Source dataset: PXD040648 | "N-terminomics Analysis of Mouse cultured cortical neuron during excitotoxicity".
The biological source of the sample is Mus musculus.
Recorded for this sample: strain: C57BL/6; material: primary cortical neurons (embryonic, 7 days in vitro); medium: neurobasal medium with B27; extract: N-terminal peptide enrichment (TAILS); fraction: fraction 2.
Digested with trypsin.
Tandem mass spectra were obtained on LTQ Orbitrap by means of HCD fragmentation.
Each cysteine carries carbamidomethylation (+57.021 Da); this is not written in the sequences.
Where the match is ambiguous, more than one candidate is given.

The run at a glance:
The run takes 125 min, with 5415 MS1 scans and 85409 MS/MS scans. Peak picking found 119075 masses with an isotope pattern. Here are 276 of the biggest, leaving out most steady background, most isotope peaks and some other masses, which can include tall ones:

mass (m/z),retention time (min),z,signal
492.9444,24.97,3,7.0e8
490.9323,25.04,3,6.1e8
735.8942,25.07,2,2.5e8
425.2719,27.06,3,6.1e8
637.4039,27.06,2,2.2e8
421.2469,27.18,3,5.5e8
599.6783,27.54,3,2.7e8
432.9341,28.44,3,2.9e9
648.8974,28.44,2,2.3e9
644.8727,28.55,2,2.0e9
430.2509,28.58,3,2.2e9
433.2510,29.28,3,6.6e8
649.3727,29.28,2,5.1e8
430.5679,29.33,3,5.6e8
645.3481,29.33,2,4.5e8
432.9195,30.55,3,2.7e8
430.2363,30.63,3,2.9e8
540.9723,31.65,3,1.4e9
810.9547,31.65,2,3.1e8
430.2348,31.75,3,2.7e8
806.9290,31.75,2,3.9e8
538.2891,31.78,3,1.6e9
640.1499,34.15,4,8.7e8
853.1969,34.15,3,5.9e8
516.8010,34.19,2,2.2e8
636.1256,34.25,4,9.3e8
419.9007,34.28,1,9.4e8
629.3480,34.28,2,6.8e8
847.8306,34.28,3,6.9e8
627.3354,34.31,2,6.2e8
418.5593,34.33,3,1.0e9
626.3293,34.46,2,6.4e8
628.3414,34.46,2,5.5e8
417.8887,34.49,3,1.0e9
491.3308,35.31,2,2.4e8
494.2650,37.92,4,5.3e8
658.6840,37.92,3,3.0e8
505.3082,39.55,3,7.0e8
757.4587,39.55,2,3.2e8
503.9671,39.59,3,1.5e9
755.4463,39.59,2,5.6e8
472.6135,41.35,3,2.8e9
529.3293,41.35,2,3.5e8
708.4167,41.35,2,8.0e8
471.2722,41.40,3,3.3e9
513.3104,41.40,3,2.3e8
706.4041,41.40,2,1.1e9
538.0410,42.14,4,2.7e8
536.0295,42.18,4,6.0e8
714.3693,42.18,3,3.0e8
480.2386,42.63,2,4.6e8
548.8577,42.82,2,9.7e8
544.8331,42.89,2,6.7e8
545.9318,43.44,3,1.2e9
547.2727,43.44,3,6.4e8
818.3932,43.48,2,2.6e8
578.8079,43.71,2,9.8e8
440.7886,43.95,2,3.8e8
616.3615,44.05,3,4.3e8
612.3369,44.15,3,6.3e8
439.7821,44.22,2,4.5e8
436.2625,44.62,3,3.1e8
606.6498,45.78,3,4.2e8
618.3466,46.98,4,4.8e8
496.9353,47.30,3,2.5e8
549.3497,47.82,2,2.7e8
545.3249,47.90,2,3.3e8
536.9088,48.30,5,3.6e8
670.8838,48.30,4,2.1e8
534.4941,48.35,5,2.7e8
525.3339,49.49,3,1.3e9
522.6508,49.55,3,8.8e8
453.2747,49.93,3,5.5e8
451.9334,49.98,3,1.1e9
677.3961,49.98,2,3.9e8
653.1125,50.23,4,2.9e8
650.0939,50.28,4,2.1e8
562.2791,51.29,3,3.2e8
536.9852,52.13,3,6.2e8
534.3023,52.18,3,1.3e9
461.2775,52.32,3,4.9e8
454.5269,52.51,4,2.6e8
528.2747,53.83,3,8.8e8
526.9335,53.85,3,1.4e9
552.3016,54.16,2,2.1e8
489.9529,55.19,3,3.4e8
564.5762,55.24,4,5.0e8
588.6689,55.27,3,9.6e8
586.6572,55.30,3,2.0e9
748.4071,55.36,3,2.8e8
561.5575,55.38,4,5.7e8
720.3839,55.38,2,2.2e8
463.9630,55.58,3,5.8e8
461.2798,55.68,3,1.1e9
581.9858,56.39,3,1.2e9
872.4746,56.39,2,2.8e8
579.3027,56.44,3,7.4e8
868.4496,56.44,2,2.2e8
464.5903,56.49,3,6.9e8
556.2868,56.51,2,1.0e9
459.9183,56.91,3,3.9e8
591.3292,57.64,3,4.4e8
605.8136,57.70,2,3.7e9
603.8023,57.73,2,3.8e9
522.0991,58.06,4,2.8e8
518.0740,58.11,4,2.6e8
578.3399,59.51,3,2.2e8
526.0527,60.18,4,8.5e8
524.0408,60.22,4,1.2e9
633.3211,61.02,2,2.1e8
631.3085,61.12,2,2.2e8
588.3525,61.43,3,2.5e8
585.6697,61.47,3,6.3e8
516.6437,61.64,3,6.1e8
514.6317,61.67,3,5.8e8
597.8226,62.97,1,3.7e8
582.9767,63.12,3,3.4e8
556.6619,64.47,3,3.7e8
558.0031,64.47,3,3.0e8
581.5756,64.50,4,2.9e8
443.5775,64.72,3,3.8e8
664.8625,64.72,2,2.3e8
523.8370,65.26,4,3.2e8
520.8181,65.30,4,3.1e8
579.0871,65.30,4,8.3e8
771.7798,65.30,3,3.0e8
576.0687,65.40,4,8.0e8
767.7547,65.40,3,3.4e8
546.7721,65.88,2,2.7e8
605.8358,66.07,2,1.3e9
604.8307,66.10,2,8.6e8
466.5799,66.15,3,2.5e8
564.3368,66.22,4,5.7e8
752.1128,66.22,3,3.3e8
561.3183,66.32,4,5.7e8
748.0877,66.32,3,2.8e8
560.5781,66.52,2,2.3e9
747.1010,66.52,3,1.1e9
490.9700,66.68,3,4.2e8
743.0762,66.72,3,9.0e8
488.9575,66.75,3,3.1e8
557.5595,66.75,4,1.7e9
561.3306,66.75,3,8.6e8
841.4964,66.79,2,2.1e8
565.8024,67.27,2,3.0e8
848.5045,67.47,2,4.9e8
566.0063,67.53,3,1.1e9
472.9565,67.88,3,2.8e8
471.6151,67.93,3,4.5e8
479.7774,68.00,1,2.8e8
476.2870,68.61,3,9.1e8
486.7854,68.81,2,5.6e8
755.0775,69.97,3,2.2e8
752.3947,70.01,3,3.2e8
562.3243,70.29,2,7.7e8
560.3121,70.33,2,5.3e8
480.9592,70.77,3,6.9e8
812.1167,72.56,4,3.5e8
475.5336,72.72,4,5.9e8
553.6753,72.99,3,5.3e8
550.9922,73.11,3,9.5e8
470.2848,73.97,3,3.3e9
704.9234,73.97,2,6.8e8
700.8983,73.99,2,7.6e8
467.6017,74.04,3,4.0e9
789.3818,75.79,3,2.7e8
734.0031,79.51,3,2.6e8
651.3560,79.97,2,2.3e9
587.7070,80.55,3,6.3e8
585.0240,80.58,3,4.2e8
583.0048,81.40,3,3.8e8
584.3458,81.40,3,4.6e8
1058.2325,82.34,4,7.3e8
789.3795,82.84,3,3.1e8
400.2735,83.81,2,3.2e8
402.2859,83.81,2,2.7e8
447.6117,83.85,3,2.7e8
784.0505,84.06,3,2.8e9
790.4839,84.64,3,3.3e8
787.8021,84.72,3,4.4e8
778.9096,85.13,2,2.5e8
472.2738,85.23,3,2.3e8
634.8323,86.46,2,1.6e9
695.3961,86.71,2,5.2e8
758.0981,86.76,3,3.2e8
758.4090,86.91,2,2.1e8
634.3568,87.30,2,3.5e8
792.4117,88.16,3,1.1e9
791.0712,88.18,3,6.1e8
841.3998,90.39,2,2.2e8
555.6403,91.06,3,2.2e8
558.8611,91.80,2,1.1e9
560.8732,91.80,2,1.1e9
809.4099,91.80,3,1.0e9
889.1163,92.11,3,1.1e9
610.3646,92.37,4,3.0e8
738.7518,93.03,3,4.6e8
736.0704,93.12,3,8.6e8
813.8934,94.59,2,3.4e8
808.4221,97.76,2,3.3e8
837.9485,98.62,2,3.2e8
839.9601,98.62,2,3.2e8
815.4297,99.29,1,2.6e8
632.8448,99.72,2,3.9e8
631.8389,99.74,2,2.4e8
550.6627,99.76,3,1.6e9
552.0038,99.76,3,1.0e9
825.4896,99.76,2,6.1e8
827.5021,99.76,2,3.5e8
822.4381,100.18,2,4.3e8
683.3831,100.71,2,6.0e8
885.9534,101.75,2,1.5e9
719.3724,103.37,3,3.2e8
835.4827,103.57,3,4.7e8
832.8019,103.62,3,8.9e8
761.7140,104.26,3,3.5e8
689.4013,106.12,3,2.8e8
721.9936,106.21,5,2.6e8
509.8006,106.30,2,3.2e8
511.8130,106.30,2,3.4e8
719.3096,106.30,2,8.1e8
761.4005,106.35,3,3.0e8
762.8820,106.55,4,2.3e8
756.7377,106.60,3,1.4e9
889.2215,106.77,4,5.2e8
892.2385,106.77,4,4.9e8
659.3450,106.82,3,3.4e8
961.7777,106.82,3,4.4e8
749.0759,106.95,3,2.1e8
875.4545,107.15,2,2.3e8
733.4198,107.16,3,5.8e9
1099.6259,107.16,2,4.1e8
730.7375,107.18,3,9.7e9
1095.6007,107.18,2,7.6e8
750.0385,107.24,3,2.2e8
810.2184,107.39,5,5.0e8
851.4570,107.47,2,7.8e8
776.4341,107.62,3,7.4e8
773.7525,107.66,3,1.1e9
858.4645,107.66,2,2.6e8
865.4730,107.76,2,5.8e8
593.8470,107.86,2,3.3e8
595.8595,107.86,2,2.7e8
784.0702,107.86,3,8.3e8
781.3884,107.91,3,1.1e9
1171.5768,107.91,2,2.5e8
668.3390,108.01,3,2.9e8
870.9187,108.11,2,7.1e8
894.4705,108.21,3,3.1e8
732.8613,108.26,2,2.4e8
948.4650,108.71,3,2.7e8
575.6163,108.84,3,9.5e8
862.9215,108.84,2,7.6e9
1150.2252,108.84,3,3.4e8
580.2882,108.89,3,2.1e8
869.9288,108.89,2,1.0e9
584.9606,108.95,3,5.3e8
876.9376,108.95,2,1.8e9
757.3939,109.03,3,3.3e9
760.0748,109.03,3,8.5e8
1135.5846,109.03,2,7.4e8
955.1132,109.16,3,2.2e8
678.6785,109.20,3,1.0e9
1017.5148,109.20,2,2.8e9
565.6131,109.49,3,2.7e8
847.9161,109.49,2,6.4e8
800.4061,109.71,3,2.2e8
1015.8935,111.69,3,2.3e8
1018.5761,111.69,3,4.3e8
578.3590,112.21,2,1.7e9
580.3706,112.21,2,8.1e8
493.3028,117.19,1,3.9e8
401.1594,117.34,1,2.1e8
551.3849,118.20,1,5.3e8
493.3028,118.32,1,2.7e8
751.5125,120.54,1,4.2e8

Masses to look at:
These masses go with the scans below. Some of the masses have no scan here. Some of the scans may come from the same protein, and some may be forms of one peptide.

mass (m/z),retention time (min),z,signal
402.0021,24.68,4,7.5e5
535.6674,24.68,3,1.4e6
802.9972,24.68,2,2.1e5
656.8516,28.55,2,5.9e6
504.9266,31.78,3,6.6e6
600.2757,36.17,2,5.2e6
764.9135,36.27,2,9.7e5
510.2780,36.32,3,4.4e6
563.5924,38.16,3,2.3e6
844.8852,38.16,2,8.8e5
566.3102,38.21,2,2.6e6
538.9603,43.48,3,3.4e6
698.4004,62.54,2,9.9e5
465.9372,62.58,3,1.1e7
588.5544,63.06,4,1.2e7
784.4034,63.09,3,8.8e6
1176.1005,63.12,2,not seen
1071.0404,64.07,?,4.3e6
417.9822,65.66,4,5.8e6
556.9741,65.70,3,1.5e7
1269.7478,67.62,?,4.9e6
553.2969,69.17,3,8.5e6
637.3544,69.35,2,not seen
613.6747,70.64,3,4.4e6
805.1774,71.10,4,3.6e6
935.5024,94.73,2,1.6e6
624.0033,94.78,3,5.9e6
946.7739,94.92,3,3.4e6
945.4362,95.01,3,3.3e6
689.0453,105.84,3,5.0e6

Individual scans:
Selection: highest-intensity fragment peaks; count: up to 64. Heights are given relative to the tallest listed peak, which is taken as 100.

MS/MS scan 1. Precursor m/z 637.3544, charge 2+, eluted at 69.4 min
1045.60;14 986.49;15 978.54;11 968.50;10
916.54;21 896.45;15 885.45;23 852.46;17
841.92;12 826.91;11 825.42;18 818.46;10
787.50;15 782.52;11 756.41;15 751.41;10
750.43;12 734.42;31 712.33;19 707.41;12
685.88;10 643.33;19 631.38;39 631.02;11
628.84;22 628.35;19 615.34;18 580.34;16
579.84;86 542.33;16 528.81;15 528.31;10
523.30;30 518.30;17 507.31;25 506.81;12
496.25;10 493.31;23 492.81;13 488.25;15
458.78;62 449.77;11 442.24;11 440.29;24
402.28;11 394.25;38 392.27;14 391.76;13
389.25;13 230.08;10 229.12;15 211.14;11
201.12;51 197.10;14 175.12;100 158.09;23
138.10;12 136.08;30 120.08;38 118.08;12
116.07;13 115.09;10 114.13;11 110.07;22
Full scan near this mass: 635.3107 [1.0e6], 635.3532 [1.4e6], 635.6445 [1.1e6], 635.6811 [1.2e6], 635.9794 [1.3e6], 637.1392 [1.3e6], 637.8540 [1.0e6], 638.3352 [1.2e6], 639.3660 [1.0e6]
Top candidate: DLEEK(+28.03)LETLR
Assignment confidence: 90%
Source protein: Dynactin subunit 1 (Dctn1, O08788)
Marked peaks: y1-NH3 158.09 | y1 175.12 | a2 201.12 | b2 229.12 | y3 389.25 | y6²⁺ 394.25 | y7-H2O²⁺ 449.77 | y7²⁺ 458.78 | y4 518.30 | y8²⁺ 523.30 | y9²⁺ 579.84 | p-H2O²⁺ 628.35 | p-NH3²⁺ 628.84 | y5 631.38 | b5 643.33 | b6 756.41 | y6 787.50 | b7 885.45 | y7 916.54 | b8-H2O 968.50 | b8 986.49 | y8 1045.60

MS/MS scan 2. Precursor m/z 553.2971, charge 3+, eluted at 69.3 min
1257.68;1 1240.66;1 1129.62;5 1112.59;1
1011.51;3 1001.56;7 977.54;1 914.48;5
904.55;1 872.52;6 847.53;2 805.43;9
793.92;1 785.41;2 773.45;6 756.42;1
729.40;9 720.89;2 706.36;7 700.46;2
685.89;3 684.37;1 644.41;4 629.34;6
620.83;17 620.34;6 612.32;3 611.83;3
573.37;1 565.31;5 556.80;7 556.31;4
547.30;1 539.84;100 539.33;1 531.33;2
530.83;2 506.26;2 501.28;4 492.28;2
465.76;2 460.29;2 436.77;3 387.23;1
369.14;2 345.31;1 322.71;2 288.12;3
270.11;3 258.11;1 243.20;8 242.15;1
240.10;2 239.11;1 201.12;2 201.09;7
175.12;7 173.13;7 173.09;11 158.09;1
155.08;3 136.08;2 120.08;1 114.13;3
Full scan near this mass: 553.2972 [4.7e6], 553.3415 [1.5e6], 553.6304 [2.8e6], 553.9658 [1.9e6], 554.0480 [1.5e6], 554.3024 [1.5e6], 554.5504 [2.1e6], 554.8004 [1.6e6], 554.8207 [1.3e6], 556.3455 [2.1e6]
Top candidate: AESLQQEVEALK(+28.03)ER
Assignment confidence: 90%
Source protein: Dynactin subunit 1 (Dctn1, O08788)
Marked peaks: y1-NH3 158.09 | a2 173.09 | internal-SL-CO 173.13 | y1 175.12 | b2 201.09 | internal-SL 201.12 | internal-QE-H2O 240.10 | internal-LQ 242.15 | internal-QE 258.11 | b3-H2O 270.11 | b3 288.12 | y5²⁺ 322.71 | y6²⁺ 387.23 | y7²⁺ 436.77 | y3 460.29 | y8-H2O²⁺ 492.28 | y8²⁺ 501.28 | y9-H2O²⁺ 556.31 | y9-NH3²⁺ 556.80 | y9²⁺ 565.31 | y4 573.37 | y10-H2O²⁺ 620.34 | y10-NH3²⁺ 620.83 | y10²⁺ 629.34 | y5 644.41 | y11²⁺ 685.89 | y12-NH3²⁺ 720.89 | y12²⁺ 729.40 | y6-NH3 756.42 | y6 773.45 | y13-NH3²⁺ 785.41 | y13²⁺ 793.92 | y7 872.52 | y8 1001.56 | y9-NH3 1112.59 | y9 1129.62 | y10-NH3 1240.66 | y10 1257.68

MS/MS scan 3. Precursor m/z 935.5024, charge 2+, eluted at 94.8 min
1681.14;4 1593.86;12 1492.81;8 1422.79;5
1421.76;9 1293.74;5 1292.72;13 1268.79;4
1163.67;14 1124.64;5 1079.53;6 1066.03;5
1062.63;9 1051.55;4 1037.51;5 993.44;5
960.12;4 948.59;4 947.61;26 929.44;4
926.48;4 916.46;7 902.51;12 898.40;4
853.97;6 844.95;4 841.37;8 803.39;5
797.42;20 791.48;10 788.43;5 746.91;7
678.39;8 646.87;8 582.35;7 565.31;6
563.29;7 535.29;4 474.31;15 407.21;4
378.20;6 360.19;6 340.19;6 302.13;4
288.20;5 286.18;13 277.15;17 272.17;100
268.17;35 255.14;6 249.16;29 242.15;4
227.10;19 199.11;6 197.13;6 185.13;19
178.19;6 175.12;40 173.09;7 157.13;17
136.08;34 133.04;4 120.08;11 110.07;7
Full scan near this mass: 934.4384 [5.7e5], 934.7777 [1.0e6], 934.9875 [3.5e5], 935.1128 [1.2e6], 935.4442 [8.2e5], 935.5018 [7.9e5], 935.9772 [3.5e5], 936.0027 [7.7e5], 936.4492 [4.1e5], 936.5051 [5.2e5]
Top candidate: YLTAEETDK(+28.03)IINYLR
Assignment confidence: 90%
Source protein: Nuclear receptor coactivator 5 (Ncoa5, Q91W39)
Marked peaks: imm Y 136.08 | internal-TA 173.09 | y1 175.12 | a2 249.16 | internal-LTA-H2O 268.17 | b2 277.15 | internal-LTA 286.18 | y2 288.20 | internal-TAE 302.13 | b3-H2O 360.19 | b3 378.20 | y7²⁺ 474.31 | y4 565.31 | y9²⁺ 582.35 | y10²⁺ 646.87 | y5 678.39 | y12²⁺ 746.91 | y13-H2O²⁺ 788.43 | y6 791.48 | y13²⁺ 797.42 | y14-H2O²⁺ 844.95 | y14²⁺ 853.97 | p-H2O²⁺ 926.48 | y7 947.61 | y8 1062.63 | b9 1079.53 | y9 1163.67 | y10 1292.72 | y11 1421.76 | y12 1492.81 | y13 1593.86

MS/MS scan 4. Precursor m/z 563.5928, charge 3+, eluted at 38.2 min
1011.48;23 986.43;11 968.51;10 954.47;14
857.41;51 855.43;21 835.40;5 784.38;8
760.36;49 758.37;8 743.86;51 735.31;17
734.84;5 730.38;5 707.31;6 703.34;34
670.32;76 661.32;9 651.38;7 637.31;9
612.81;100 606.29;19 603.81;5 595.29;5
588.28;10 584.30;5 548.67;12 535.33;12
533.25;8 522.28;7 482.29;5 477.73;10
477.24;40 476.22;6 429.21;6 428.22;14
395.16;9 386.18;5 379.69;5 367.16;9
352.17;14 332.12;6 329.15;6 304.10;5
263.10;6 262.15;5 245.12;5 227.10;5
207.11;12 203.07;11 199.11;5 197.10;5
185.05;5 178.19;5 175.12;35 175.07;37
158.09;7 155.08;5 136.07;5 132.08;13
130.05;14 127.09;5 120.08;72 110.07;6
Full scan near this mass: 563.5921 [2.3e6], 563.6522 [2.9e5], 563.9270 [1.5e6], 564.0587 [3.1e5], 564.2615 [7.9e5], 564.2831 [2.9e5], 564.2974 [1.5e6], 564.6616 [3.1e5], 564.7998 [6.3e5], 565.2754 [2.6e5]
Top candidate: DSFDGRGPPGPESQSR
Assignment confidence: 99%
Source protein: Nuclear receptor coactivator 5 (Ncoa5, Q91W39)
Marked peaks: imm F 120.08 | internal-GP-CO 127.09 | internal-GP 155.08 | y1-NH3 158.09 | a2 175.07 | y1 175.12 | b2-H2O 185.05 | internal-PE-CO 199.11 | b2 203.07 | internal-PE 227.10 | y2-NH3 245.12 | y2 262.15 | internal-FD 263.10 | internal-DGR 329.15 | b3-H2O 332.12 | y6²⁺ 352.17 | internal-DGRG 386.18 | y8²⁺ 429.21 | internal-FDGR 476.22 | y4 477.24 | y9²⁺ 477.73 | b11-H2O²⁺ 533.25 | y11²⁺ 584.30 | y5-H2O 588.28 | y12-H2O²⁺ 603.81 | y5 606.29 | y12²⁺ 612.81 | y13-H2O²⁺ 661.32 | y13²⁺ 670.32 | y6 703.34 | a7 707.31 | y14-H2O²⁺ 734.84 | b7 735.31 | y14²⁺ 743.86 | y7 760.36 | y8 857.41 | y9 954.47 | b10 986.43 | y10 1011.48

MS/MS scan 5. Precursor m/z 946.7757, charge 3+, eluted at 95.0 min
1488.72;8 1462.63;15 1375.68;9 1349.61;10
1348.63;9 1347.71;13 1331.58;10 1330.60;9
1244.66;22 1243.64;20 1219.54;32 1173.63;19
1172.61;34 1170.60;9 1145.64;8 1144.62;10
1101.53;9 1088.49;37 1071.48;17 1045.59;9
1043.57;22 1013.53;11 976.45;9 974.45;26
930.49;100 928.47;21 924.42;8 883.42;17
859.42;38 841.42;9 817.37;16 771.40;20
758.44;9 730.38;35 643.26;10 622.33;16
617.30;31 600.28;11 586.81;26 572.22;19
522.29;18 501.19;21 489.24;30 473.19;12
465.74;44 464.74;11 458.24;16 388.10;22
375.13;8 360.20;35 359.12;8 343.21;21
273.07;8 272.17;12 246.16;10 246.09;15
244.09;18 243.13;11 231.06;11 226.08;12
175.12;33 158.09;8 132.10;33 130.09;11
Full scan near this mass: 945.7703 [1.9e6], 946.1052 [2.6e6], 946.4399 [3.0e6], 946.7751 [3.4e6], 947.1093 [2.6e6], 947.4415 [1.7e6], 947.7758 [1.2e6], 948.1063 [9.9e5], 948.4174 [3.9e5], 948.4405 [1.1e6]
Top candidate: (+32.06)-ELRETVGDLEAMNEMNDELQENAR
Assignment confidence: 90%
Source protein: Dynactin subunit 1 (Dctn1, O08788)
Marked peaks: y1-NH3 158.09 | y1 175.12 | y2 246.16 | internal-NDE 359.12 | y3 360.20 | internal-MNE 375.13 | b8-NH3²⁺ 458.24 | y4 489.24 | y5-NH3 600.28 | y5 617.30 | y6 730.38 | y7-H2O 841.42 | y7 859.42 | b16-NH3²⁺ 924.42 | y8 974.45 | b9 1045.59 | y9-NH3 1071.48 | y9 1088.49 | y10 1219.54 | y23-NH3²⁺ 1330.60 | y12 1462.63

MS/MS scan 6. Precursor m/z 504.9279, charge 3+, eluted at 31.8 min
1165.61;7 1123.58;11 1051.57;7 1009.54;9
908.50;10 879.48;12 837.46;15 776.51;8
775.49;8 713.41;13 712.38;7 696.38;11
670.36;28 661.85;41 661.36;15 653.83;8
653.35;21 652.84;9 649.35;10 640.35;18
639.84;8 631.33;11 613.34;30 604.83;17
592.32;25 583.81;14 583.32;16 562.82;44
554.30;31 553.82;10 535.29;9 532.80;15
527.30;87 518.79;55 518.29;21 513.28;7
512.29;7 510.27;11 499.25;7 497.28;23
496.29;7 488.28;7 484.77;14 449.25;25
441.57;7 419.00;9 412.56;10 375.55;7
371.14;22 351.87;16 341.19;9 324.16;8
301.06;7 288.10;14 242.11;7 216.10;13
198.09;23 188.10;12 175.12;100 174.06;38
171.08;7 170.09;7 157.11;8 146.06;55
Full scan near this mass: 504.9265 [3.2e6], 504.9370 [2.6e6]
Top candidate: (+42.01)-MNTAPSRPSPTRR
Assignment confidence: 90%
Source protein: Nuclear receptor coactivator 5 (Ncoa5, Q91W39)
Marked peaks: a1 146.06 | y1-H2O 157.11 | b1 174.06 | y1 175.12 | internal-NT-CO 188.10 | internal-NT-H2O 198.09 | internal-NT 216.10 | b2 288.10 | internal-PSR 341.19 | b3-H2O 371.14 | y10³⁺ 375.55 | p-NH3³⁺ 499.25 | y4-NH3 512.29 | y9-H2O²⁺ 518.29 | y9-NH3²⁺ 518.79 | y9²⁺ 527.30 | y10-H2O²⁺ 553.82 | y10-NH3²⁺ 554.30 | y10²⁺ 562.82 | y11-NH3²⁺ 604.83 | y11²⁺ 613.34 | y12-H2O²⁺ 661.36 | y12-NH3²⁺ 661.85 | y12²⁺ 670.36 | y6-NH3 696.38 | y6 713.41

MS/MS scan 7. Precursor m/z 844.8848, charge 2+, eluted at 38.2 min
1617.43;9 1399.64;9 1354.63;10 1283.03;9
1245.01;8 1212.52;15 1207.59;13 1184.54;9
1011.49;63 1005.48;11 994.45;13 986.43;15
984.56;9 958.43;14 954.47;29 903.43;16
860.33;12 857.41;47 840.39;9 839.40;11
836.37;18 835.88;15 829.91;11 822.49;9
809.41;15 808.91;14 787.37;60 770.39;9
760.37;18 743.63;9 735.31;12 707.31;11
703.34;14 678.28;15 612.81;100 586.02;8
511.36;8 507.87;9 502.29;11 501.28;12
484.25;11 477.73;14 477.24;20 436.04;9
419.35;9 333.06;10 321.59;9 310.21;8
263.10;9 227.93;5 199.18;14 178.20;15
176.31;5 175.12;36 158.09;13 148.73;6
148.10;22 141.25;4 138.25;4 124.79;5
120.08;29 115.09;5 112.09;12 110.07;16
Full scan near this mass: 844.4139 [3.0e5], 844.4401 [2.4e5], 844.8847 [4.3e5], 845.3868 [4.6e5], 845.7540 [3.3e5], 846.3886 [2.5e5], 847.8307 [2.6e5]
The same neutral mass as scan 4, at another charge and at about the same time. The peaks in common include scan 4's y4, y6, y7, y8, y9, y9²⁺, y10 and y12²⁺.
Top candidate: DSFDGRGPPGPESQSR
Assignment confidence: 99%
Source protein: Nuclear receptor coactivator 5 (Ncoa5, Q91W39)
Marked peaks: imm R-NH3 112.09 | imm F 120.08 | y1-NH3 158.09 | y1 175.12 | internal-FD 263.10 | y4 477.24 | y9²⁺ 477.73 | y12²⁺ 612.81 | b6 678.28 | y6 703.34 | a7 707.31 | b7 735.31 | y7 760.37 | y15²⁺ 787.37 | p-H2O²⁺ 835.88 | p-NH3²⁺ 836.37 | y8-H2O 839.40 | y8-NH3 840.39 | y8 857.41 | y9 954.47 | b10 986.43 | y10-NH3 994.45 | y10 1011.49 | a12 1184.54 | y12-NH3 1207.59 | b12 1212.52

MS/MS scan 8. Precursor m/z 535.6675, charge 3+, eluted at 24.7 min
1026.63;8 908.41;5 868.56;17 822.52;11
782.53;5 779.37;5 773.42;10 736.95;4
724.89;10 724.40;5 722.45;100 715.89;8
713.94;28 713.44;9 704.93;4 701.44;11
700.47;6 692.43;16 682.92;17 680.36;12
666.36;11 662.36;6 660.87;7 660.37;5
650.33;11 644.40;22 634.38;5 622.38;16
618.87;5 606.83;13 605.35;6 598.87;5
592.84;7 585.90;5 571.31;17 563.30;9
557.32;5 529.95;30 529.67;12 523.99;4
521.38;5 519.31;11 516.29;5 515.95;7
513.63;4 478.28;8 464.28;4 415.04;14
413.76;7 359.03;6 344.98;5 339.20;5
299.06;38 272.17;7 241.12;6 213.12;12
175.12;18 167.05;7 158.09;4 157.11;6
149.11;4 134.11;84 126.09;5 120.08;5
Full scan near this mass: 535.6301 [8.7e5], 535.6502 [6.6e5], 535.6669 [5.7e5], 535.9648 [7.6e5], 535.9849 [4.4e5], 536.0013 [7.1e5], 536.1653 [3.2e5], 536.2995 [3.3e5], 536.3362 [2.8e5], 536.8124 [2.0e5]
Top candidate: (+32.06)-EGSEEK(+32.06)VK(+32.06)PPRPR
Assignment confidence: 90%
Source protein: Band 4.1-like protein 1 (Epb41l1, Q9Z2H5)
Marked peaks: a1 134.11 | y1-H2O 157.11 | y1-NH3 158.09 | y1 175.12 | y2 272.17 | y8²⁺ 521.38 | p-H2O³⁺ 529.67 | y9²⁺ 585.90 | y5-NH3 605.35 | y5 622.38 | y12-H2O²⁺ 713.44 | y12-NH3²⁺ 713.94 | y12²⁺ 722.45 | b6 724.40 | y6 782.53

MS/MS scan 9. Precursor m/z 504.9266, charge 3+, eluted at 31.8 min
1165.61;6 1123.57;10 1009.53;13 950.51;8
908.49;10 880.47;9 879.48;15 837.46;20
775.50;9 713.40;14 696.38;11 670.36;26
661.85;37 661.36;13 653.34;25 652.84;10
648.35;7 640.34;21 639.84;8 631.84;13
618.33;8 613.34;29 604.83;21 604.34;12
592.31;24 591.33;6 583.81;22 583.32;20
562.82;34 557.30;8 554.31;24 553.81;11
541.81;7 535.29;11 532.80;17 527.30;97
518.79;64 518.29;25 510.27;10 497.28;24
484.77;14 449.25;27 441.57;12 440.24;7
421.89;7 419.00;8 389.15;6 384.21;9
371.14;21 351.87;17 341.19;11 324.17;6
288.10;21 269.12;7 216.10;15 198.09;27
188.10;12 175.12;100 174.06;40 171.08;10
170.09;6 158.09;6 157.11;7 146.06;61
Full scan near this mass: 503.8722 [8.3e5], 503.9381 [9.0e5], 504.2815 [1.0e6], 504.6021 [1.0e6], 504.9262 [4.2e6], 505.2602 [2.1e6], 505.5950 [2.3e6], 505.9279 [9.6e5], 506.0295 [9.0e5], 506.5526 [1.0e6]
Same precursor as scan 6 and at about the same time. The peaks in common include that scan's b1, b2, y1, y6, y9²⁺, y10²⁺, y11²⁺ and y12²⁺.
Top candidate: (+42.01)-MNTAPSRPSPTRR
Assignment confidence: 90%
Source protein: Nuclear receptor coactivator 5 (Ncoa5, Q91W39)
Marked peaks: a1 146.06 | y1-H2O 157.11 | y1-NH3 158.09 | b1 174.06 | y1 175.12 | internal-NT-CO 188.10 | internal-NT-H2O 198.09 | internal-NT 216.10 | b2 288.10 | internal-PSR 341.19 | b3-H2O 371.14 | b3 389.15 | y9-H2O²⁺ 518.29 | y9-NH3²⁺ 518.79 | y9²⁺ 527.30 | y10-H2O²⁺ 553.81 | y10-NH3²⁺ 554.31 | y10²⁺ 562.82 | y11-H2O²⁺ 604.34 | y11-NH3²⁺ 604.83 | y11²⁺ 613.34 | y12-H2O²⁺ 661.36 | y12-NH3²⁺ 661.85 | y12²⁺ 670.36 | y6-NH3 696.38 | y6 713.40

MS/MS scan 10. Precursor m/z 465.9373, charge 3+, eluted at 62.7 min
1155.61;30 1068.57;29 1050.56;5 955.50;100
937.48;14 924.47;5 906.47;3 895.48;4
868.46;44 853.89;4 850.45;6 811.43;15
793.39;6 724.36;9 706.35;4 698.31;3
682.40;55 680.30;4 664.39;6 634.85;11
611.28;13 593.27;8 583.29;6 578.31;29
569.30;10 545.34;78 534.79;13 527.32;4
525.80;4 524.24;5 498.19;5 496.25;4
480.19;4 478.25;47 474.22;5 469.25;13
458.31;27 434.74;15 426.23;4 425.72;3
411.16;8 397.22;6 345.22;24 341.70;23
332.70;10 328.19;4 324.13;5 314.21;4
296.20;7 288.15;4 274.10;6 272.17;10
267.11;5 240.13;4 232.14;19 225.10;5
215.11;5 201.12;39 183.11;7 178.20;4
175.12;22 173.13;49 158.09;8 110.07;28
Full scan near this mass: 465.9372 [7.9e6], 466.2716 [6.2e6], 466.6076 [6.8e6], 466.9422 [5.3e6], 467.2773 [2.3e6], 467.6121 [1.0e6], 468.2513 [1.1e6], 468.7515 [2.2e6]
Top candidate: (+28.03)-VISLSGEHSIIGR
Assignment confidence: 90%
Source protein: Superoxide dismutase [Cu-Zn] (Sod1, P08228)
Marked peaks: imm H 110.07 | y1-NH3 158.09 | internal-IS-CO 173.13 | y1 175.12 | internal-IS-H2O 183.11 | internal-IS 201.12 | y2-NH3 215.11 | internal-HS 225.10 | y2 232.14 | internal-EH 267.11 | internal-SGE 274.10 | internal-SLS 288.15 | internal-ISL-H2O 296.20 | internal-ISL 314.21 | internal-GEH 324.13 | y6-H2O²⁺ 332.70 | y6²⁺ 341.70 | y3 345.22 | y7-H2O²⁺ 397.22 | internal-SGEH 411.16 | y8-H2O²⁺ 425.72 | b8²⁺ 426.23 | y8²⁺ 434.74 | y4 458.31 | y9-H2O²⁺ 469.25 | y9²⁺ 478.25 | y5-H2O 527.32 | y10²⁺ 534.79 | y5 545.34 | y11-H2O²⁺ 569.30 | y11²⁺ 578.31 | y12²⁺ 634.85 | y6-H2O 664.39 | y6 682.40 | y8-H2O 850.45 | y8 868.46 | y9-H2O 937.48 | y9 955.50 | y10-H2O 1050.56 | y10 1068.57 | y11 1155.61

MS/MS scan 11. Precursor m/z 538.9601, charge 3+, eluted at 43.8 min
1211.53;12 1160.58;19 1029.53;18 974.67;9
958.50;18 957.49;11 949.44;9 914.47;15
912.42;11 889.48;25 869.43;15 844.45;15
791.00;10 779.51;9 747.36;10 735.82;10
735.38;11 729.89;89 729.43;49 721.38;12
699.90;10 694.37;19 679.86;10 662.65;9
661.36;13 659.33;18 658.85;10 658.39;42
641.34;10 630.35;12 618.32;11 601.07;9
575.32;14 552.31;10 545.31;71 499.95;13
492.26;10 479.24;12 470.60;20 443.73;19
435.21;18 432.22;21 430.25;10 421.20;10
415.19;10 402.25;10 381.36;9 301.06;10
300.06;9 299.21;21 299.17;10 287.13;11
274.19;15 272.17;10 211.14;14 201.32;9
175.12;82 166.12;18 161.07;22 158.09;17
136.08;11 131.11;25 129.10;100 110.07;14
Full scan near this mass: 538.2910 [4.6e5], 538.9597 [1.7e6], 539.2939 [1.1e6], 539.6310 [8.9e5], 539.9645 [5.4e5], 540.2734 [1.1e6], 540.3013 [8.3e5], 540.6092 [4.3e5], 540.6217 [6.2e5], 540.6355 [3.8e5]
Top candidate: (+28.03)-QAAK(+28.03)MANDAILQER
Assignment confidence: 90%
Source protein: Nuclear receptor coactivator 5 (Ncoa5, Q91W39)
Marked peaks: a1 129.10 | y1-NH3 158.09 | y1 175.12 | y2-NH3 287.13 | b3 299.17 | internal-AAK(+28.03) 299.21 | y3-NH3 415.19 | internal-AAK(+28.03)M 430.25 | y3 432.22 | b8-NH3²⁺ 435.21 | b8²⁺ 443.73 | b9²⁺ 479.24 | y4 545.31 | y5 658.39 | y11²⁺ 658.85 | y12²⁺ 694.37 | y13-NH3²⁺ 721.38 | y6 729.43 | y13²⁺ 729.89 | y7 844.45 | b8-NH3 869.43 | b9 957.49 | y8 958.50 | y9 1029.53 | y10 1160.58

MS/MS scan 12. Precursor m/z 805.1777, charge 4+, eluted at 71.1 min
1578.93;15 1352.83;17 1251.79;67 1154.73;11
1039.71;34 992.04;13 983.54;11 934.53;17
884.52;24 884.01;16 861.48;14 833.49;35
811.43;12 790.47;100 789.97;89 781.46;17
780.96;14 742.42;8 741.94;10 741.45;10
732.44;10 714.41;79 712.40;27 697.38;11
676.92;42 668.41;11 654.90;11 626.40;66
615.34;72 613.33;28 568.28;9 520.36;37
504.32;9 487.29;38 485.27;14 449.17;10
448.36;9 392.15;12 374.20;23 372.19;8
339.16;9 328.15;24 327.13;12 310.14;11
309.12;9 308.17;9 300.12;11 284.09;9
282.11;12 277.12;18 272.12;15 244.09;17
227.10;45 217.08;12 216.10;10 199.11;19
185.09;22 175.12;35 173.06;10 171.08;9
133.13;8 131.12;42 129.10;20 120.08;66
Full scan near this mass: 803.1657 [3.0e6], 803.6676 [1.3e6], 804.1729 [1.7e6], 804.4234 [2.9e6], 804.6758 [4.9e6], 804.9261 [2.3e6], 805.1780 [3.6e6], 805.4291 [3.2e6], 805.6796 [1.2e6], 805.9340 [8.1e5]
Top candidate: (+32.06)-QSQIQVFEDGADTTSPETPDSSASK(+32.06)VLK(+32.06)R
Assignment confidence: 40%
Source protein: Dynactin subunit 1 (Dctn1, O08788), if the peptide is right
Marked peaks: imm F 120.08 | a1 133.13 | internal-DG 173.06 | y1 175.12 | internal-SP 185.09 | internal-TP 199.11 | internal-SQ 216.10 | internal-DT 217.08 | internal-PE 227.10 | internal-DGA 244.09 | internal-FE 277.12 | internal-PDS-H2O 282.11 | internal-PDS 300.12 | internal-PET-H2O 310.14 | internal-PET 328.15 | internal-FED 392.15 | y3 448.36 | internal-FEDG 449.17 | y9²⁺ 520.36 | y11²⁺ 626.40 | y12-NH3²⁺ 668.41 | y12²⁺ 676.92 | y13-H2O²⁺ 732.44 | y13²⁺ 741.45 | y14-H2O²⁺ 780.96 | y14-NH3²⁺ 781.46 | y14²⁺ 789.97 | y14²⁺ M+1 790.47 | y15²⁺ 833.49 | y16²⁺ 884.01 | y17²⁺ 934.53 | y18-NH3²⁺ 983.54 | y18²⁺ 992.04 | y9 1039.71 | y10 1154.73 | y11 1251.79 | y12 1352.83 | y14 1578.93

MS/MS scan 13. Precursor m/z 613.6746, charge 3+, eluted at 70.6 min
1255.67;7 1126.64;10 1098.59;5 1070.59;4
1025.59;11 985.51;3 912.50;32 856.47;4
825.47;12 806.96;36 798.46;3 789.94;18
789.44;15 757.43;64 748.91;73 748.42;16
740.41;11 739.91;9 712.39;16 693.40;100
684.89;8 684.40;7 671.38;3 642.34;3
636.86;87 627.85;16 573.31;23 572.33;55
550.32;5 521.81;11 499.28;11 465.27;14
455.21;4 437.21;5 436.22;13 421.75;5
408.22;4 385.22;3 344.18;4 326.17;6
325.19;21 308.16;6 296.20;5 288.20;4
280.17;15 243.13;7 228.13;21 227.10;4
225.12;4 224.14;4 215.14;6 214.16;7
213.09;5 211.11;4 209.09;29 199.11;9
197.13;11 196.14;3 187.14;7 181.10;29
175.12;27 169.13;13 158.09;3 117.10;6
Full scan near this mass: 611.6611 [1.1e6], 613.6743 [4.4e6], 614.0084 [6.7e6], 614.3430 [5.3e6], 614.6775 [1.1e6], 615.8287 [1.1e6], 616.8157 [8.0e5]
Top candidate: EPVQLETLSIRGNNIR
Assignment confidence: 99%
Source protein: Small nuclear ribonucleoprotein Sm D1 (Snrpd1, P62315)
Marked peaks: y1-NH3 158.09 | internal-PV-CO 169.13 | y1 175.12 | internal-TL-CO 187.14 | internal-PV 197.13 | a2 199.11 | b2-H2O 209.09 | internal-TL 215.14 | internal-LE-H2O 225.12 | b2 227.10 | internal-VQ 228.13 | internal-LE 243.13 | y2 288.20 | b3-H2O 308.16 | internal-PVQ 325.19 | internal-LET 344.18 | y3-NH3 385.22 | y7²⁺ 421.75 | b4-H2O 436.22 | y8²⁺ 465.27 | y9²⁺ 521.81 | y10²⁺ 572.33 | y5 573.31 | y11-H2O²⁺ 627.85 | y11²⁺ 636.86 | y12-H2O²⁺ 684.40 | y12-H2O²⁺ M+1 684.89 | y12²⁺ 693.40 | y6-NH3 712.39 | y13-H2O²⁺ 748.42 | y13-NH3²⁺ 748.91 | y13²⁺ 757.43 | y14²⁺ 806.96 | y7-NH3 825.47 | y8-NH3 912.50 | y9-NH3 1025.59 | y10-NH3 1126.64 | y11-NH3 1255.67

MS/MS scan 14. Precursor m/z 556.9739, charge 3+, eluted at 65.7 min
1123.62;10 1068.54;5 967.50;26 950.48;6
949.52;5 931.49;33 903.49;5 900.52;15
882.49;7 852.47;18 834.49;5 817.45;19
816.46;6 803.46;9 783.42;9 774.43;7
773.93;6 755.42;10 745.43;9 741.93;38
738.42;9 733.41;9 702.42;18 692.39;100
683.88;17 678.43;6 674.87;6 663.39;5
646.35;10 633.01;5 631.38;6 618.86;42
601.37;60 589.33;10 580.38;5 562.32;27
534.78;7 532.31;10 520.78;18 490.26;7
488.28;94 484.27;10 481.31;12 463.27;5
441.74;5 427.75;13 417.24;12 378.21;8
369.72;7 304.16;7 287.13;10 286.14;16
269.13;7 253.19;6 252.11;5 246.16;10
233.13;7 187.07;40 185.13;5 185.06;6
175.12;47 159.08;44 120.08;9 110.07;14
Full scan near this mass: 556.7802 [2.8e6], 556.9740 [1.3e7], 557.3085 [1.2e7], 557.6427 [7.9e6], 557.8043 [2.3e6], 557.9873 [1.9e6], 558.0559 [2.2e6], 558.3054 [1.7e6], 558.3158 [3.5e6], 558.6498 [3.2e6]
Top candidate: DAVFLK(+28.03)DNHLAIER
Assignment confidence: 90%
Source protein: Band 4.1-like protein 1 (Epb41l1, Q9Z2H5)
Marked peaks: imm H 110.07 | imm F 120.08 | a2 159.08 | y1 175.12 | internal-LA 185.13 | b2 187.07 | internal-NH 252.11 | b3 286.14 | y2-NH3 287.13 | y2 304.16 | y6²⁺ 369.72 | y4 488.28 | internal-FLK(+28.03)D 532.31 | b9²⁺ 534.78 | y9²⁺ 562.32 | y5 601.37 | y10²⁺ 618.86 | b12-NH3²⁺ 674.87 | y11-NH3²⁺ 683.88 | y11²⁺ 692.39 | b6 702.42 | y12-NH3²⁺ 733.41 | y6 738.42 | y12²⁺ 741.93 | b7 817.45 | y7 852.47 | a8 903.49 | b8 931.49 | y8 967.50 | b9 1068.54 | y9 1123.62

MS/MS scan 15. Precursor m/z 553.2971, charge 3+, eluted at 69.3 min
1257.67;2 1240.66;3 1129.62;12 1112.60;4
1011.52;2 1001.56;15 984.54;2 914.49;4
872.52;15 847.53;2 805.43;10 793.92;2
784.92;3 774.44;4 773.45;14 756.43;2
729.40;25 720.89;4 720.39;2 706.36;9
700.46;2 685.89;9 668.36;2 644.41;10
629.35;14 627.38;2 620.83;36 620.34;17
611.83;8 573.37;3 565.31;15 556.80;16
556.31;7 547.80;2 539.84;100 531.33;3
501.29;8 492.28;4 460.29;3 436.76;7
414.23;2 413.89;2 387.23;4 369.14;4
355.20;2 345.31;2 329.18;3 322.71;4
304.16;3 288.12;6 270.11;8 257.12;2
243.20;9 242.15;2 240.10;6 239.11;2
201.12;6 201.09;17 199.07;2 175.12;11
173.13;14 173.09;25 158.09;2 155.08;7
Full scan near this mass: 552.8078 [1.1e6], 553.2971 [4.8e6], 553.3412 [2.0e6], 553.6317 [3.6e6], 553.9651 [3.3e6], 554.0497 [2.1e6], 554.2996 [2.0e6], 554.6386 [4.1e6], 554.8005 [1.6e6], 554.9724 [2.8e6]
The same precursor as scan 2 and at about the same time. Recurring here: scan 2's y8²⁺, y9, y9²⁺, y10, y10²⁺, y11²⁺, y12²⁺ and y13²⁺.
Top candidate: AESLQQEVEALK(+28.03)ER
Assignment confidence: 90%
Source protein: Dynactin subunit 1 (Dctn1, O08788)
Marked peaks: y1-NH3 158.09 | a2 173.09 | internal-SL-CO 173.13 | y1 175.12 | b2 201.09 | internal-SL 201.12 | internal-LQ 242.15 | internal-QQ 257.12 | b3-H2O 270.11 | b3 288.12 | y2 304.16 | y5²⁺ 322.71 | internal-SLQ 329.18 | y6²⁺ 387.23 | y7²⁺ 436.76 | y3 460.29 | y8-H2O²⁺ 492.28 | y8²⁺ 501.29 | y9-H2O²⁺ 556.31 | y9-NH3²⁺ 556.80 | y9²⁺ 565.31 | y4 573.37 | y10-H2O²⁺ 620.34 | y10-NH3²⁺ 620.83 | y5-NH3 627.38 | y10²⁺ 629.35 | y5 644.41 | y11²⁺ 685.89 | y12-NH3²⁺ 720.89 | y12²⁺ 729.40 | y6-NH3 756.43 | y6 773.45 | y13-H2O²⁺ 784.92 | y13²⁺ 793.92 | y7 872.52 | y8-NH3 984.54 | y8 1001.56 | y9-NH3 1112.60 | y9 1129.62 | y10-NH3 1240.66 | y10 1257.67

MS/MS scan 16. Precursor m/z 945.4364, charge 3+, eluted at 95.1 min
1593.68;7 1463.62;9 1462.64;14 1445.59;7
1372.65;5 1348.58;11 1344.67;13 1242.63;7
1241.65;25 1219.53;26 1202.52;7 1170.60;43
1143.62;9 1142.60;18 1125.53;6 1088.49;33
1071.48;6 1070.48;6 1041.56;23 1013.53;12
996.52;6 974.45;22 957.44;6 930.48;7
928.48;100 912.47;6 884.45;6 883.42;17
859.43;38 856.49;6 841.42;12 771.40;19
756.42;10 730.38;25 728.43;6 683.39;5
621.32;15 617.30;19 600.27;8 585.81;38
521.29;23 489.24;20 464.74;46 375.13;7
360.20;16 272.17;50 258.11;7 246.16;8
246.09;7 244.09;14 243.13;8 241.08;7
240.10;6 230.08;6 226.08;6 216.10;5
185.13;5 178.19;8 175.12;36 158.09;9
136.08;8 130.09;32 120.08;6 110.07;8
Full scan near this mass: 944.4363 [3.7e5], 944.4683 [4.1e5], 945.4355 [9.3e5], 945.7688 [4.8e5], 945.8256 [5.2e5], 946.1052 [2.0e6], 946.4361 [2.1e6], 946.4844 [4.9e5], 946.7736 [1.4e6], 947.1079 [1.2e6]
Against scan 5, this peptide measures about 4.02 Da lighter. Shared peaks include that scan's y4, y5, y6, y7, y8, y9, y10 and y12. Shifted by that mass: scan 5's b9 to 1041.56.
Top candidate: ELR(+28.03)ETVGDLEAMNEMNDELQENAR
Assignment confidence: 85%
Source protein: Dynactin subunit 1 (Dctn1, O08788)
Marked peaks: y1-NH3 158.09 | y1 175.12 | internal-NE-CO 216.10 | internal-NE-H2O 226.08 | internal-ND 230.08 | internal-QE-H2O 240.10 | b2 243.13 | internal-NE 244.09 | internal-MN 246.09 | y2 246.16 | internal-QE 258.11 | y3 360.20 | internal-MNE 375.13 | b8²⁺ 464.74 | y4 489.24 | b9²⁺ 521.29 | b10²⁺ 585.81 | y5-NH3 600.27 | y5 617.30 | b11²⁺ 621.32 | a6 728.43 | y6 730.38 | b6 756.42 | y7-H2O 841.42 | y7 859.43 | b8 928.48 | y8 974.45 | b9 1041.56 | y9-H2O 1070.48 | y9-NH3 1071.48 | y9 1088.49 | b10 1170.60 | y10-NH3 1202.52 | y10 1219.53 | b11 1241.65 | y11 1348.58 | y12-NH3 1445.59 | y12 1462.64 | y13 1593.68

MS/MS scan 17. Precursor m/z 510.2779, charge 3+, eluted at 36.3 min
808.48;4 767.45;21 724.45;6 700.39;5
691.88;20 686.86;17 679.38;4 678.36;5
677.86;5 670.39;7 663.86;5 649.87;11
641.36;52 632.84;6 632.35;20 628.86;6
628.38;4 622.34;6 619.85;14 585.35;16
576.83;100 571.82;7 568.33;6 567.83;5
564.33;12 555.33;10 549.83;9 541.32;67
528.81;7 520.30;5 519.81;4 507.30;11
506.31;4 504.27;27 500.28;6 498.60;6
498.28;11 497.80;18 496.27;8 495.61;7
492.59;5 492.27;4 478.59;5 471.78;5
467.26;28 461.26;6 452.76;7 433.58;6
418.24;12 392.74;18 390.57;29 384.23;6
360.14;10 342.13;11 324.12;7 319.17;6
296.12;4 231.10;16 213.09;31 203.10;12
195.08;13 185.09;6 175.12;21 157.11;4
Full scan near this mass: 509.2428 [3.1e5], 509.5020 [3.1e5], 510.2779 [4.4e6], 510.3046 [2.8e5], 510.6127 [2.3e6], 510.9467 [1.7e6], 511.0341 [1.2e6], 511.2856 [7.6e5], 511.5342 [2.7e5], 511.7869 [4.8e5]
Top candidate: (+42.01)-STEASARPLRVGSR
Assignment confidence: 99%
Source protein: Dynactin subunit 1 (Dctn1, O08788)
Marked peaks: y1-H2O 157.11 | y1 175.12 | a2 203.10 | b2-H2O 213.09 | b2 231.10 | y3 319.17 | b3-H2O 342.13 | b3 360.14 | y7-NH3²⁺ 384.23 | y11³⁺ 390.57 | y7²⁺ 392.74 | y4 418.24 | y12³⁺ 433.58 | y13³⁺ 467.26 | y9-NH3²⁺ 497.80 | p-H2O³⁺ 504.27 | y9²⁺ 506.31 | y10-NH3²⁺ 541.32 | y10²⁺ 549.83 | y11-NH3²⁺ 576.83 | y11²⁺ 585.35 | y12-NH3²⁺ 641.36 | y12²⁺ 649.87 | b13²⁺ 677.86 | b13²⁺ M+1 678.36 | y13-NH3²⁺ 691.88 | y13²⁺ 700.39 | y7-NH3 767.45

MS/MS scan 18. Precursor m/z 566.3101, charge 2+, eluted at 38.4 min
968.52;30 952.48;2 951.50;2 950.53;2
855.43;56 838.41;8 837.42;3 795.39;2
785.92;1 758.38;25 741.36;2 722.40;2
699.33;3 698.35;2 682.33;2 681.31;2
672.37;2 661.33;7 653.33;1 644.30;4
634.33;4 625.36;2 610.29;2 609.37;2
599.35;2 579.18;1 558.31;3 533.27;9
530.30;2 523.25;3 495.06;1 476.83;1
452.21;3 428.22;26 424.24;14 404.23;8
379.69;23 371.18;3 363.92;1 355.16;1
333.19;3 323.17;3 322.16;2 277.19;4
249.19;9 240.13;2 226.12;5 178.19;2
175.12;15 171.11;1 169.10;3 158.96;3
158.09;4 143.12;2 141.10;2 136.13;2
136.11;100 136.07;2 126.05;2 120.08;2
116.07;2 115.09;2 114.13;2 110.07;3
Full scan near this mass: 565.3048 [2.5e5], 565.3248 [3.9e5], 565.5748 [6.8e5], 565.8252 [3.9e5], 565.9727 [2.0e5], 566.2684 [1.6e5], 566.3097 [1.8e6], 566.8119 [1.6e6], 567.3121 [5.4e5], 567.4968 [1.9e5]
Top candidate: (+32.06)-MIPPQEASAR
Assignment confidence: 90%
Source protein: Exocyst complex component 7 (Exoc7, O35250)
Marked peaks: a1 136.11 | y1-NH3 158.09 | y1 175.12 | internal-PQ 226.12 | a2 249.19 | b2 277.19 | y6-H2O²⁺ 322.16 | internal-PPQ 323.17 | y3 333.19 | internal-PQE 355.16 | y7-NH3²⁺ 371.18 | y7²⁺ 379.69 | y4 404.23 | y8²⁺ 428.22 | internal-PPQE 452.21 | internal-PPQEA 523.25 | y5 533.27 | b5 599.35 | y6-NH3 644.30 | y6 661.33 | y7-NH3 741.36 | y7 758.38 | y8-H2O 837.42 | y8-NH3 838.41 | y8 855.43 | y9 968.52

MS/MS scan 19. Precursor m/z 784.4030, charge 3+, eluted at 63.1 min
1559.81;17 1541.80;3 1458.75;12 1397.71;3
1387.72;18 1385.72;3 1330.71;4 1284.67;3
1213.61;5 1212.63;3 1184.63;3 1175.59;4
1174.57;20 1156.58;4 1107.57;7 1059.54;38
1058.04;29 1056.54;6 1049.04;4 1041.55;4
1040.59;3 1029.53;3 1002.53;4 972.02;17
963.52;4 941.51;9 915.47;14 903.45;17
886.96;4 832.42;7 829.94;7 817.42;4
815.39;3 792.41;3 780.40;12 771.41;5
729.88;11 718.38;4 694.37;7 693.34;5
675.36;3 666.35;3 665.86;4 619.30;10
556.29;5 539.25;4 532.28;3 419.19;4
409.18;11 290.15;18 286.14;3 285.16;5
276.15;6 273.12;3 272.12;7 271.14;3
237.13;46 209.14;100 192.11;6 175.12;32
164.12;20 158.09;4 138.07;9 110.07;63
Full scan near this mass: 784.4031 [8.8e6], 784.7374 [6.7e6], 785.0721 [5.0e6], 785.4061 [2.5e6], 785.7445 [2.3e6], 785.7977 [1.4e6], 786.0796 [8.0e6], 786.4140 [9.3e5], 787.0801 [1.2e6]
Top candidate: HVGDLGNVTAGK(+28.03)DGVANVSIEDR
Assignment confidence: 90%
Source protein: Superoxide dismutase [Cu-Zn] (Sod1, P08228)
Marked peaks: imm H 110.07 | y1-NH3 158.09 | y1 175.12 | a2 209.14 | b2 237.13 | internal-GNV 271.14 | internal-VGD 272.12 | y2-NH3 273.12 | b3-H2O 276.15 | internal-LGN 285.16 | internal-GDL 286.14 | y2 290.15 | b4 409.18 | y3 419.19 | y4 532.28 | y5 619.30 | y12²⁺ 665.86 | b14-H2O²⁺ 666.35 | b7 693.34 | y13²⁺ 694.37 | y6 718.38 | y14²⁺ 729.88 | y15-H2O²⁺ 771.41 | y15²⁺ 780.40 | b8 792.41 | y7-NH3 815.39 | b17²⁺ 817.42 | y16²⁺ 829.94 | y7 832.42 | y17²⁺ 886.96 | y8 903.45 | y18²⁺ 915.47 | y19²⁺ 972.02 | y9 1002.53 | y20²⁺ 1029.53 | y21-H2O²⁺ 1049.04 | y21²⁺ 1058.04 | y10 1059.54 | y22²⁺ 1107.57 | y11 1174.57 | y12 1330.71 | y13 1387.72 | y14 1458.75 | y15-H2O 1541.80 | y15 1559.81

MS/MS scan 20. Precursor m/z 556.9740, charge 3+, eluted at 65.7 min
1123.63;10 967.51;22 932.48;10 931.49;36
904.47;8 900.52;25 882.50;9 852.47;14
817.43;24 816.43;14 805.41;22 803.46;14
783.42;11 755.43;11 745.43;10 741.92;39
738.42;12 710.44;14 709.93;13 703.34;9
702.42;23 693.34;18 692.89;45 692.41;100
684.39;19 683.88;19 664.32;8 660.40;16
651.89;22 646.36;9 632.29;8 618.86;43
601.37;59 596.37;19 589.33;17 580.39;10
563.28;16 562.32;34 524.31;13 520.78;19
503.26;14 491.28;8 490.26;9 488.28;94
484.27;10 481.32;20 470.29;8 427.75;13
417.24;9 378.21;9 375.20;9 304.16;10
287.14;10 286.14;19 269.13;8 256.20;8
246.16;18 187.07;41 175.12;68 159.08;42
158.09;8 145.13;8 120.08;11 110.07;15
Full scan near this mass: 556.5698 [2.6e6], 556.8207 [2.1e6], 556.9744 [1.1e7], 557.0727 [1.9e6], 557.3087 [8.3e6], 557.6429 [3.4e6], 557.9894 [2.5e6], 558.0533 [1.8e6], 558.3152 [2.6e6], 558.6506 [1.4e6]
Same precursor as scan 14 and at about the same time. Shared peaks include scan 14's y5, y6, y7, y8, y9, y9²⁺, y10²⁺ and y12²⁺.
Top candidate: DAVFLK(+28.03)DNHLAIER
Assignment confidence: 90%
Source protein: Band 4.1-like protein 1 (Epb41l1, Q9Z2H5)
Marked peaks: imm H 110.07 | imm F 120.08 | y1-NH3 158.09 | a2 159.08 | y1 175.12 | b2 187.07 | b3 286.14 | y2-NH3 287.14 | y2 304.16 | y4 488.28 | y9²⁺ 562.32 | y5 601.37 | y10²⁺ 618.86 | y11-NH3²⁺ 683.88 | b6 702.42 | y6 738.42 | y12²⁺ 741.92 | y7 852.47 | b8 931.49 | y8 967.51 | y9 1123.63

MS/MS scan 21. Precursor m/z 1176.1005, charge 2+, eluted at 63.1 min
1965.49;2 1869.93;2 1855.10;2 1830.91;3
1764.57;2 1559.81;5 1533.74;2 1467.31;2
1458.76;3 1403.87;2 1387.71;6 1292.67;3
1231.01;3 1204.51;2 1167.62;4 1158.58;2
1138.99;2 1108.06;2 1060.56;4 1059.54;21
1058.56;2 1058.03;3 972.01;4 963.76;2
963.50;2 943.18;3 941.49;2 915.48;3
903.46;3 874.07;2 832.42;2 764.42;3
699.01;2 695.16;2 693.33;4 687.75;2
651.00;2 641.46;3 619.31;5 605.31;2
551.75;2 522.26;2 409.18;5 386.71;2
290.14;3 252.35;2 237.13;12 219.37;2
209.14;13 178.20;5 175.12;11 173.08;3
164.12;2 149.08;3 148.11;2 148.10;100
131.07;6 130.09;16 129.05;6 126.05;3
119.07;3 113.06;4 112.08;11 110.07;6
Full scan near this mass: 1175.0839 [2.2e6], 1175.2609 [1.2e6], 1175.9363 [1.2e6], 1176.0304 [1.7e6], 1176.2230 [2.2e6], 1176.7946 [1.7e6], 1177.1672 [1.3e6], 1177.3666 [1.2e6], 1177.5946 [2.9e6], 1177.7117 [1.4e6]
The same neutral mass as scan 19, at another charge and at about the same time. Recurring here: that scan's y8, y10, y13, y14, y15, y18²⁺, y19²⁺ and y21²⁺.
Top candidate: HVGDLGNVTAGK(+28.03)DGVANVSIEDR
Assignment confidence: 85%
Source protein: Superoxide dismutase [Cu-Zn] (Sod1, P08228)
Marked peaks: imm H 110.07 | y1 175.12 | a2 209.14 | b2 237.13 | y2 290.14 | b4 409.18 | b5 522.26 | y5 619.31 | b7 693.33 | y7 832.42 | y8 903.46 | y18²⁺ 915.48 | y19-NH3²⁺ 963.50 | y19²⁺ 972.01 | y21²⁺ 1058.03 | y10 1059.54 | b13 1292.67 | y13 1387.71 | y14 1458.76 | y15 1559.81

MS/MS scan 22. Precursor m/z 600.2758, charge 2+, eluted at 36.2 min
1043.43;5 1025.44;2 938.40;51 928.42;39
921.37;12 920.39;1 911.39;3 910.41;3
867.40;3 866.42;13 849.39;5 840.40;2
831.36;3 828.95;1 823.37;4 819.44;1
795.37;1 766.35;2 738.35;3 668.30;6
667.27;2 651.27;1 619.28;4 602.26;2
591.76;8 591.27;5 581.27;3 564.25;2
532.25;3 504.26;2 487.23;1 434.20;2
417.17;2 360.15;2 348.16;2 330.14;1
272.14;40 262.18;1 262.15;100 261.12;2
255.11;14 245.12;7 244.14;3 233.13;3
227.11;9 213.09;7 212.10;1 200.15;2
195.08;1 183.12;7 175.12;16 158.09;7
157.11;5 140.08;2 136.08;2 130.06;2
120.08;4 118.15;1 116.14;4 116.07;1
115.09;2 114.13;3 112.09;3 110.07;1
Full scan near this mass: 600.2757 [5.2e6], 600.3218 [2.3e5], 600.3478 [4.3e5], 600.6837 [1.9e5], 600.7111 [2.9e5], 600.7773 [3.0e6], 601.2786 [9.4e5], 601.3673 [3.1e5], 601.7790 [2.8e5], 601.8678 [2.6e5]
Top candidate: RDPYSFGDSR
Assignment confidence: 99%
Source protein: Nuclear receptor coactivator 5 (Ncoa5, Q91W39)
Marked peaks: imm R-NH3 112.09 | imm F 120.08 | imm Y 136.08 | y1-H2O 157.11 | y1-NH3 158.09 | y1 175.12 | internal-DP 213.09 | internal-PY-CO 233.13 | a2 244.14 | y2-NH3 245.12 | b2-NH3 255.11 | internal-PY 261.12 | y2 262.15 | b2 272.14 | internal-PYS 348.16 | y3-NH3 360.15 | y4-NH3 417.17 | y4 434.20 | a4 504.26 | b4 532.25 | y5-NH3 564.25 | y5 581.27 | p-H2O²⁺ 591.27 | p-NH3²⁺ 591.76 | b5-NH3 602.26 | b5 619.28 | y6-NH3 651.27 | internal-PYSFGD 667.27 | y6 668.30 | b6 766.35 | b7 823.37 | y7 831.36 | y8-H2O 910.41 | y8-NH3 911.39 | b8-H2O 920.39 | b8-NH3 921.37 | y8 928.42 | b8 938.40 | b9 1025.44

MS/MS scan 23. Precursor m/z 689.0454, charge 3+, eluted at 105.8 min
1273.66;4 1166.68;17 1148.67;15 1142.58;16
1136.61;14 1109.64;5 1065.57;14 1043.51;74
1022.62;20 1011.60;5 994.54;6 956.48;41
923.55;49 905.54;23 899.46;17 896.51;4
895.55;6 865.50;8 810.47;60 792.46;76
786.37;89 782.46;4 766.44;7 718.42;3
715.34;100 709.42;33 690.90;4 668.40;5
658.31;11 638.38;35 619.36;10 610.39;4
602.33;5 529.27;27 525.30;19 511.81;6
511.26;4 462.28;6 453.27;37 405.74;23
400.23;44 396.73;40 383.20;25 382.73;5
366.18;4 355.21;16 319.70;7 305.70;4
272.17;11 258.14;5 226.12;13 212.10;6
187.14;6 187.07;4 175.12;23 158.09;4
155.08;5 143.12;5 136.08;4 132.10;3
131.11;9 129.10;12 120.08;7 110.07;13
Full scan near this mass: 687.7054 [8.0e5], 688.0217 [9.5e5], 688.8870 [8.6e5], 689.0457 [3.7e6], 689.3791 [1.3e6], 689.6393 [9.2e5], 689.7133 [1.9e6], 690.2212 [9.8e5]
Top candidate: (+32.06)-GPPPSGIATLVSGIAGEEPQR
Assignment confidence: 90%
Source protein: Dynactin subunit 1 (Dctn1, O08788)
Marked peaks: y1-NH3 158.09 | y1 175.12 | internal-GE 187.07 | b2 187.14 | internal-PQ 226.12 | internal-SGI 258.14 | y3-NH3 383.20 | y3 400.23 | y4-H2O 511.26 | b6 525.30 | y4 529.27 | a7 610.39 | b7 638.38 | y5 658.31 | b8 709.42 | y6 715.34 | y7 786.37 | b9-H2O 792.46 | b9 810.47 | y8 899.46 | b10-H2O 905.54 | b10 923.55 | y9 956.48 | b11 1022.62 | y10 1043.51 | b12 1109.64 | y11 1142.58 | b13-H2O 1148.67 | b13 1166.68

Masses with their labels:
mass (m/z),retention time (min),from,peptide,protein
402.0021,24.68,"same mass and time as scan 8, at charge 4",(+32.06)-EGSEEK(+32.06)VK(+32.06)PPRPR,Epb41l1
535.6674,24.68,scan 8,(+32.06)-EGSEEK(+32.06)VK(+32.06)PPRPR,Epb41l1
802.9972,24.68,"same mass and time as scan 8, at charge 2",(+32.06)-EGSEEK(+32.06)VK(+32.06)PPRPR,Epb41l1
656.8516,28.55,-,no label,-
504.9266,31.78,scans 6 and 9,(+42.01)-MNTAPSRPSPTRR,Ncoa5
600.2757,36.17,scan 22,RDPYSFGDSR,Ncoa5
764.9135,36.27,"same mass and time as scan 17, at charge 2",(+42.01)-STEASARPLRVGSR,Dctn1
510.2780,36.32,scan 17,(+42.01)-STEASARPLRVGSR,Dctn1
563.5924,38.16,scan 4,DSFDGRGPPGPESQSR,Ncoa5
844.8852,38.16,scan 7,DSFDGRGPPGPESQSR,Ncoa5
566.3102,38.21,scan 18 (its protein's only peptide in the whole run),(+32.06)-MIPPQEASAR,Exoc7 (rests on one peptide)
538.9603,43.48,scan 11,(+28.03)-QAAK(+28.03)MANDAILQER,Ncoa5
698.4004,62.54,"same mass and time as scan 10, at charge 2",(+28.03)-VISLSGEHSIIGR,Sod1
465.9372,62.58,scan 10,(+28.03)-VISLSGEHSIIGR,Sod1
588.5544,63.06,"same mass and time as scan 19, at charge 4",HVGDLGNVTAGK(+28.03)DGVANVSIEDR,Sod1
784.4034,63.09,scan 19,HVGDLGNVTAGK(+28.03)DGVANVSIEDR,Sod1
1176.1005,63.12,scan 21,HVGDLGNVTAGK(+28.03)DGVANVSIEDR,Sod1
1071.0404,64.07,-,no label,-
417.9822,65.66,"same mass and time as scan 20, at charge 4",DAVFLK(+28.03)DNHLAIER,Epb41l1
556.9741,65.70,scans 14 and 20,DAVFLK(+28.03)DNHLAIER,Epb41l1
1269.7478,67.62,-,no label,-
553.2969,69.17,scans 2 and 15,AESLQQEVEALK(+28.03)ER,Dctn1
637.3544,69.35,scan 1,DLEEK(+28.03)LETLR,Dctn1
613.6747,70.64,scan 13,EPVQLETLSIRGNNIR,Snrpd1
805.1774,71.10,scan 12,(+32.06)-QSQIQVFEDGADTTSPETPDSSASK(+32.06)VLK(+32.06)R (only a guess),"Dctn1, if the peptide is right"
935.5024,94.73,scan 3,YLTAEETDK(+28.03)IINYLR,Ncoa5
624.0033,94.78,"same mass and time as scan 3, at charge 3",YLTAEETDK(+28.03)IINYLR,Ncoa5
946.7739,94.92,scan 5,(+32.06)-ELRETVGDLEAMNEMNDELQENAR,Dctn1
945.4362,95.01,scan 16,ELR(+28.03)ETVGDLEAMNEMNDELQENAR,Dctn1
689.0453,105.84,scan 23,(+32.06)-GPPPSGIATLVSGIAGEEPQR,Dctn1

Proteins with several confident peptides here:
- Scans 1, 2, 5, 15, 16, 17 and 23: 5 peptides of Dynactin subunit 1 (Dctn1, O08788). These scans cover residues 19-32, 226-235, 318-331, 456-479 and 1050-1070 of its 1281 residues. Scan 12 may belong here too.
- Scans 3, 4, 6, 7, 9, 11 and 22: 5 peptides of Nuclear receptor coactivator 5 (Ncoa5, Q91W39). These scans cover residues 1-22, 150-165, 312-325 and 354-368 of its 579 residues.
- Scans 8, 14 and 20: 2 peptides of Band 4.1-like protein 1 (Epb41l1, Q9Z2H5). These scans cover residues 562-574 and 590-603 of its 879 residues.
- Scans 10, 19 and 21: 2 peptides of Superoxide dismutase [Cu-Zn] (Sod1, P08228). These scans cover residues 81-116 of its 154 residues.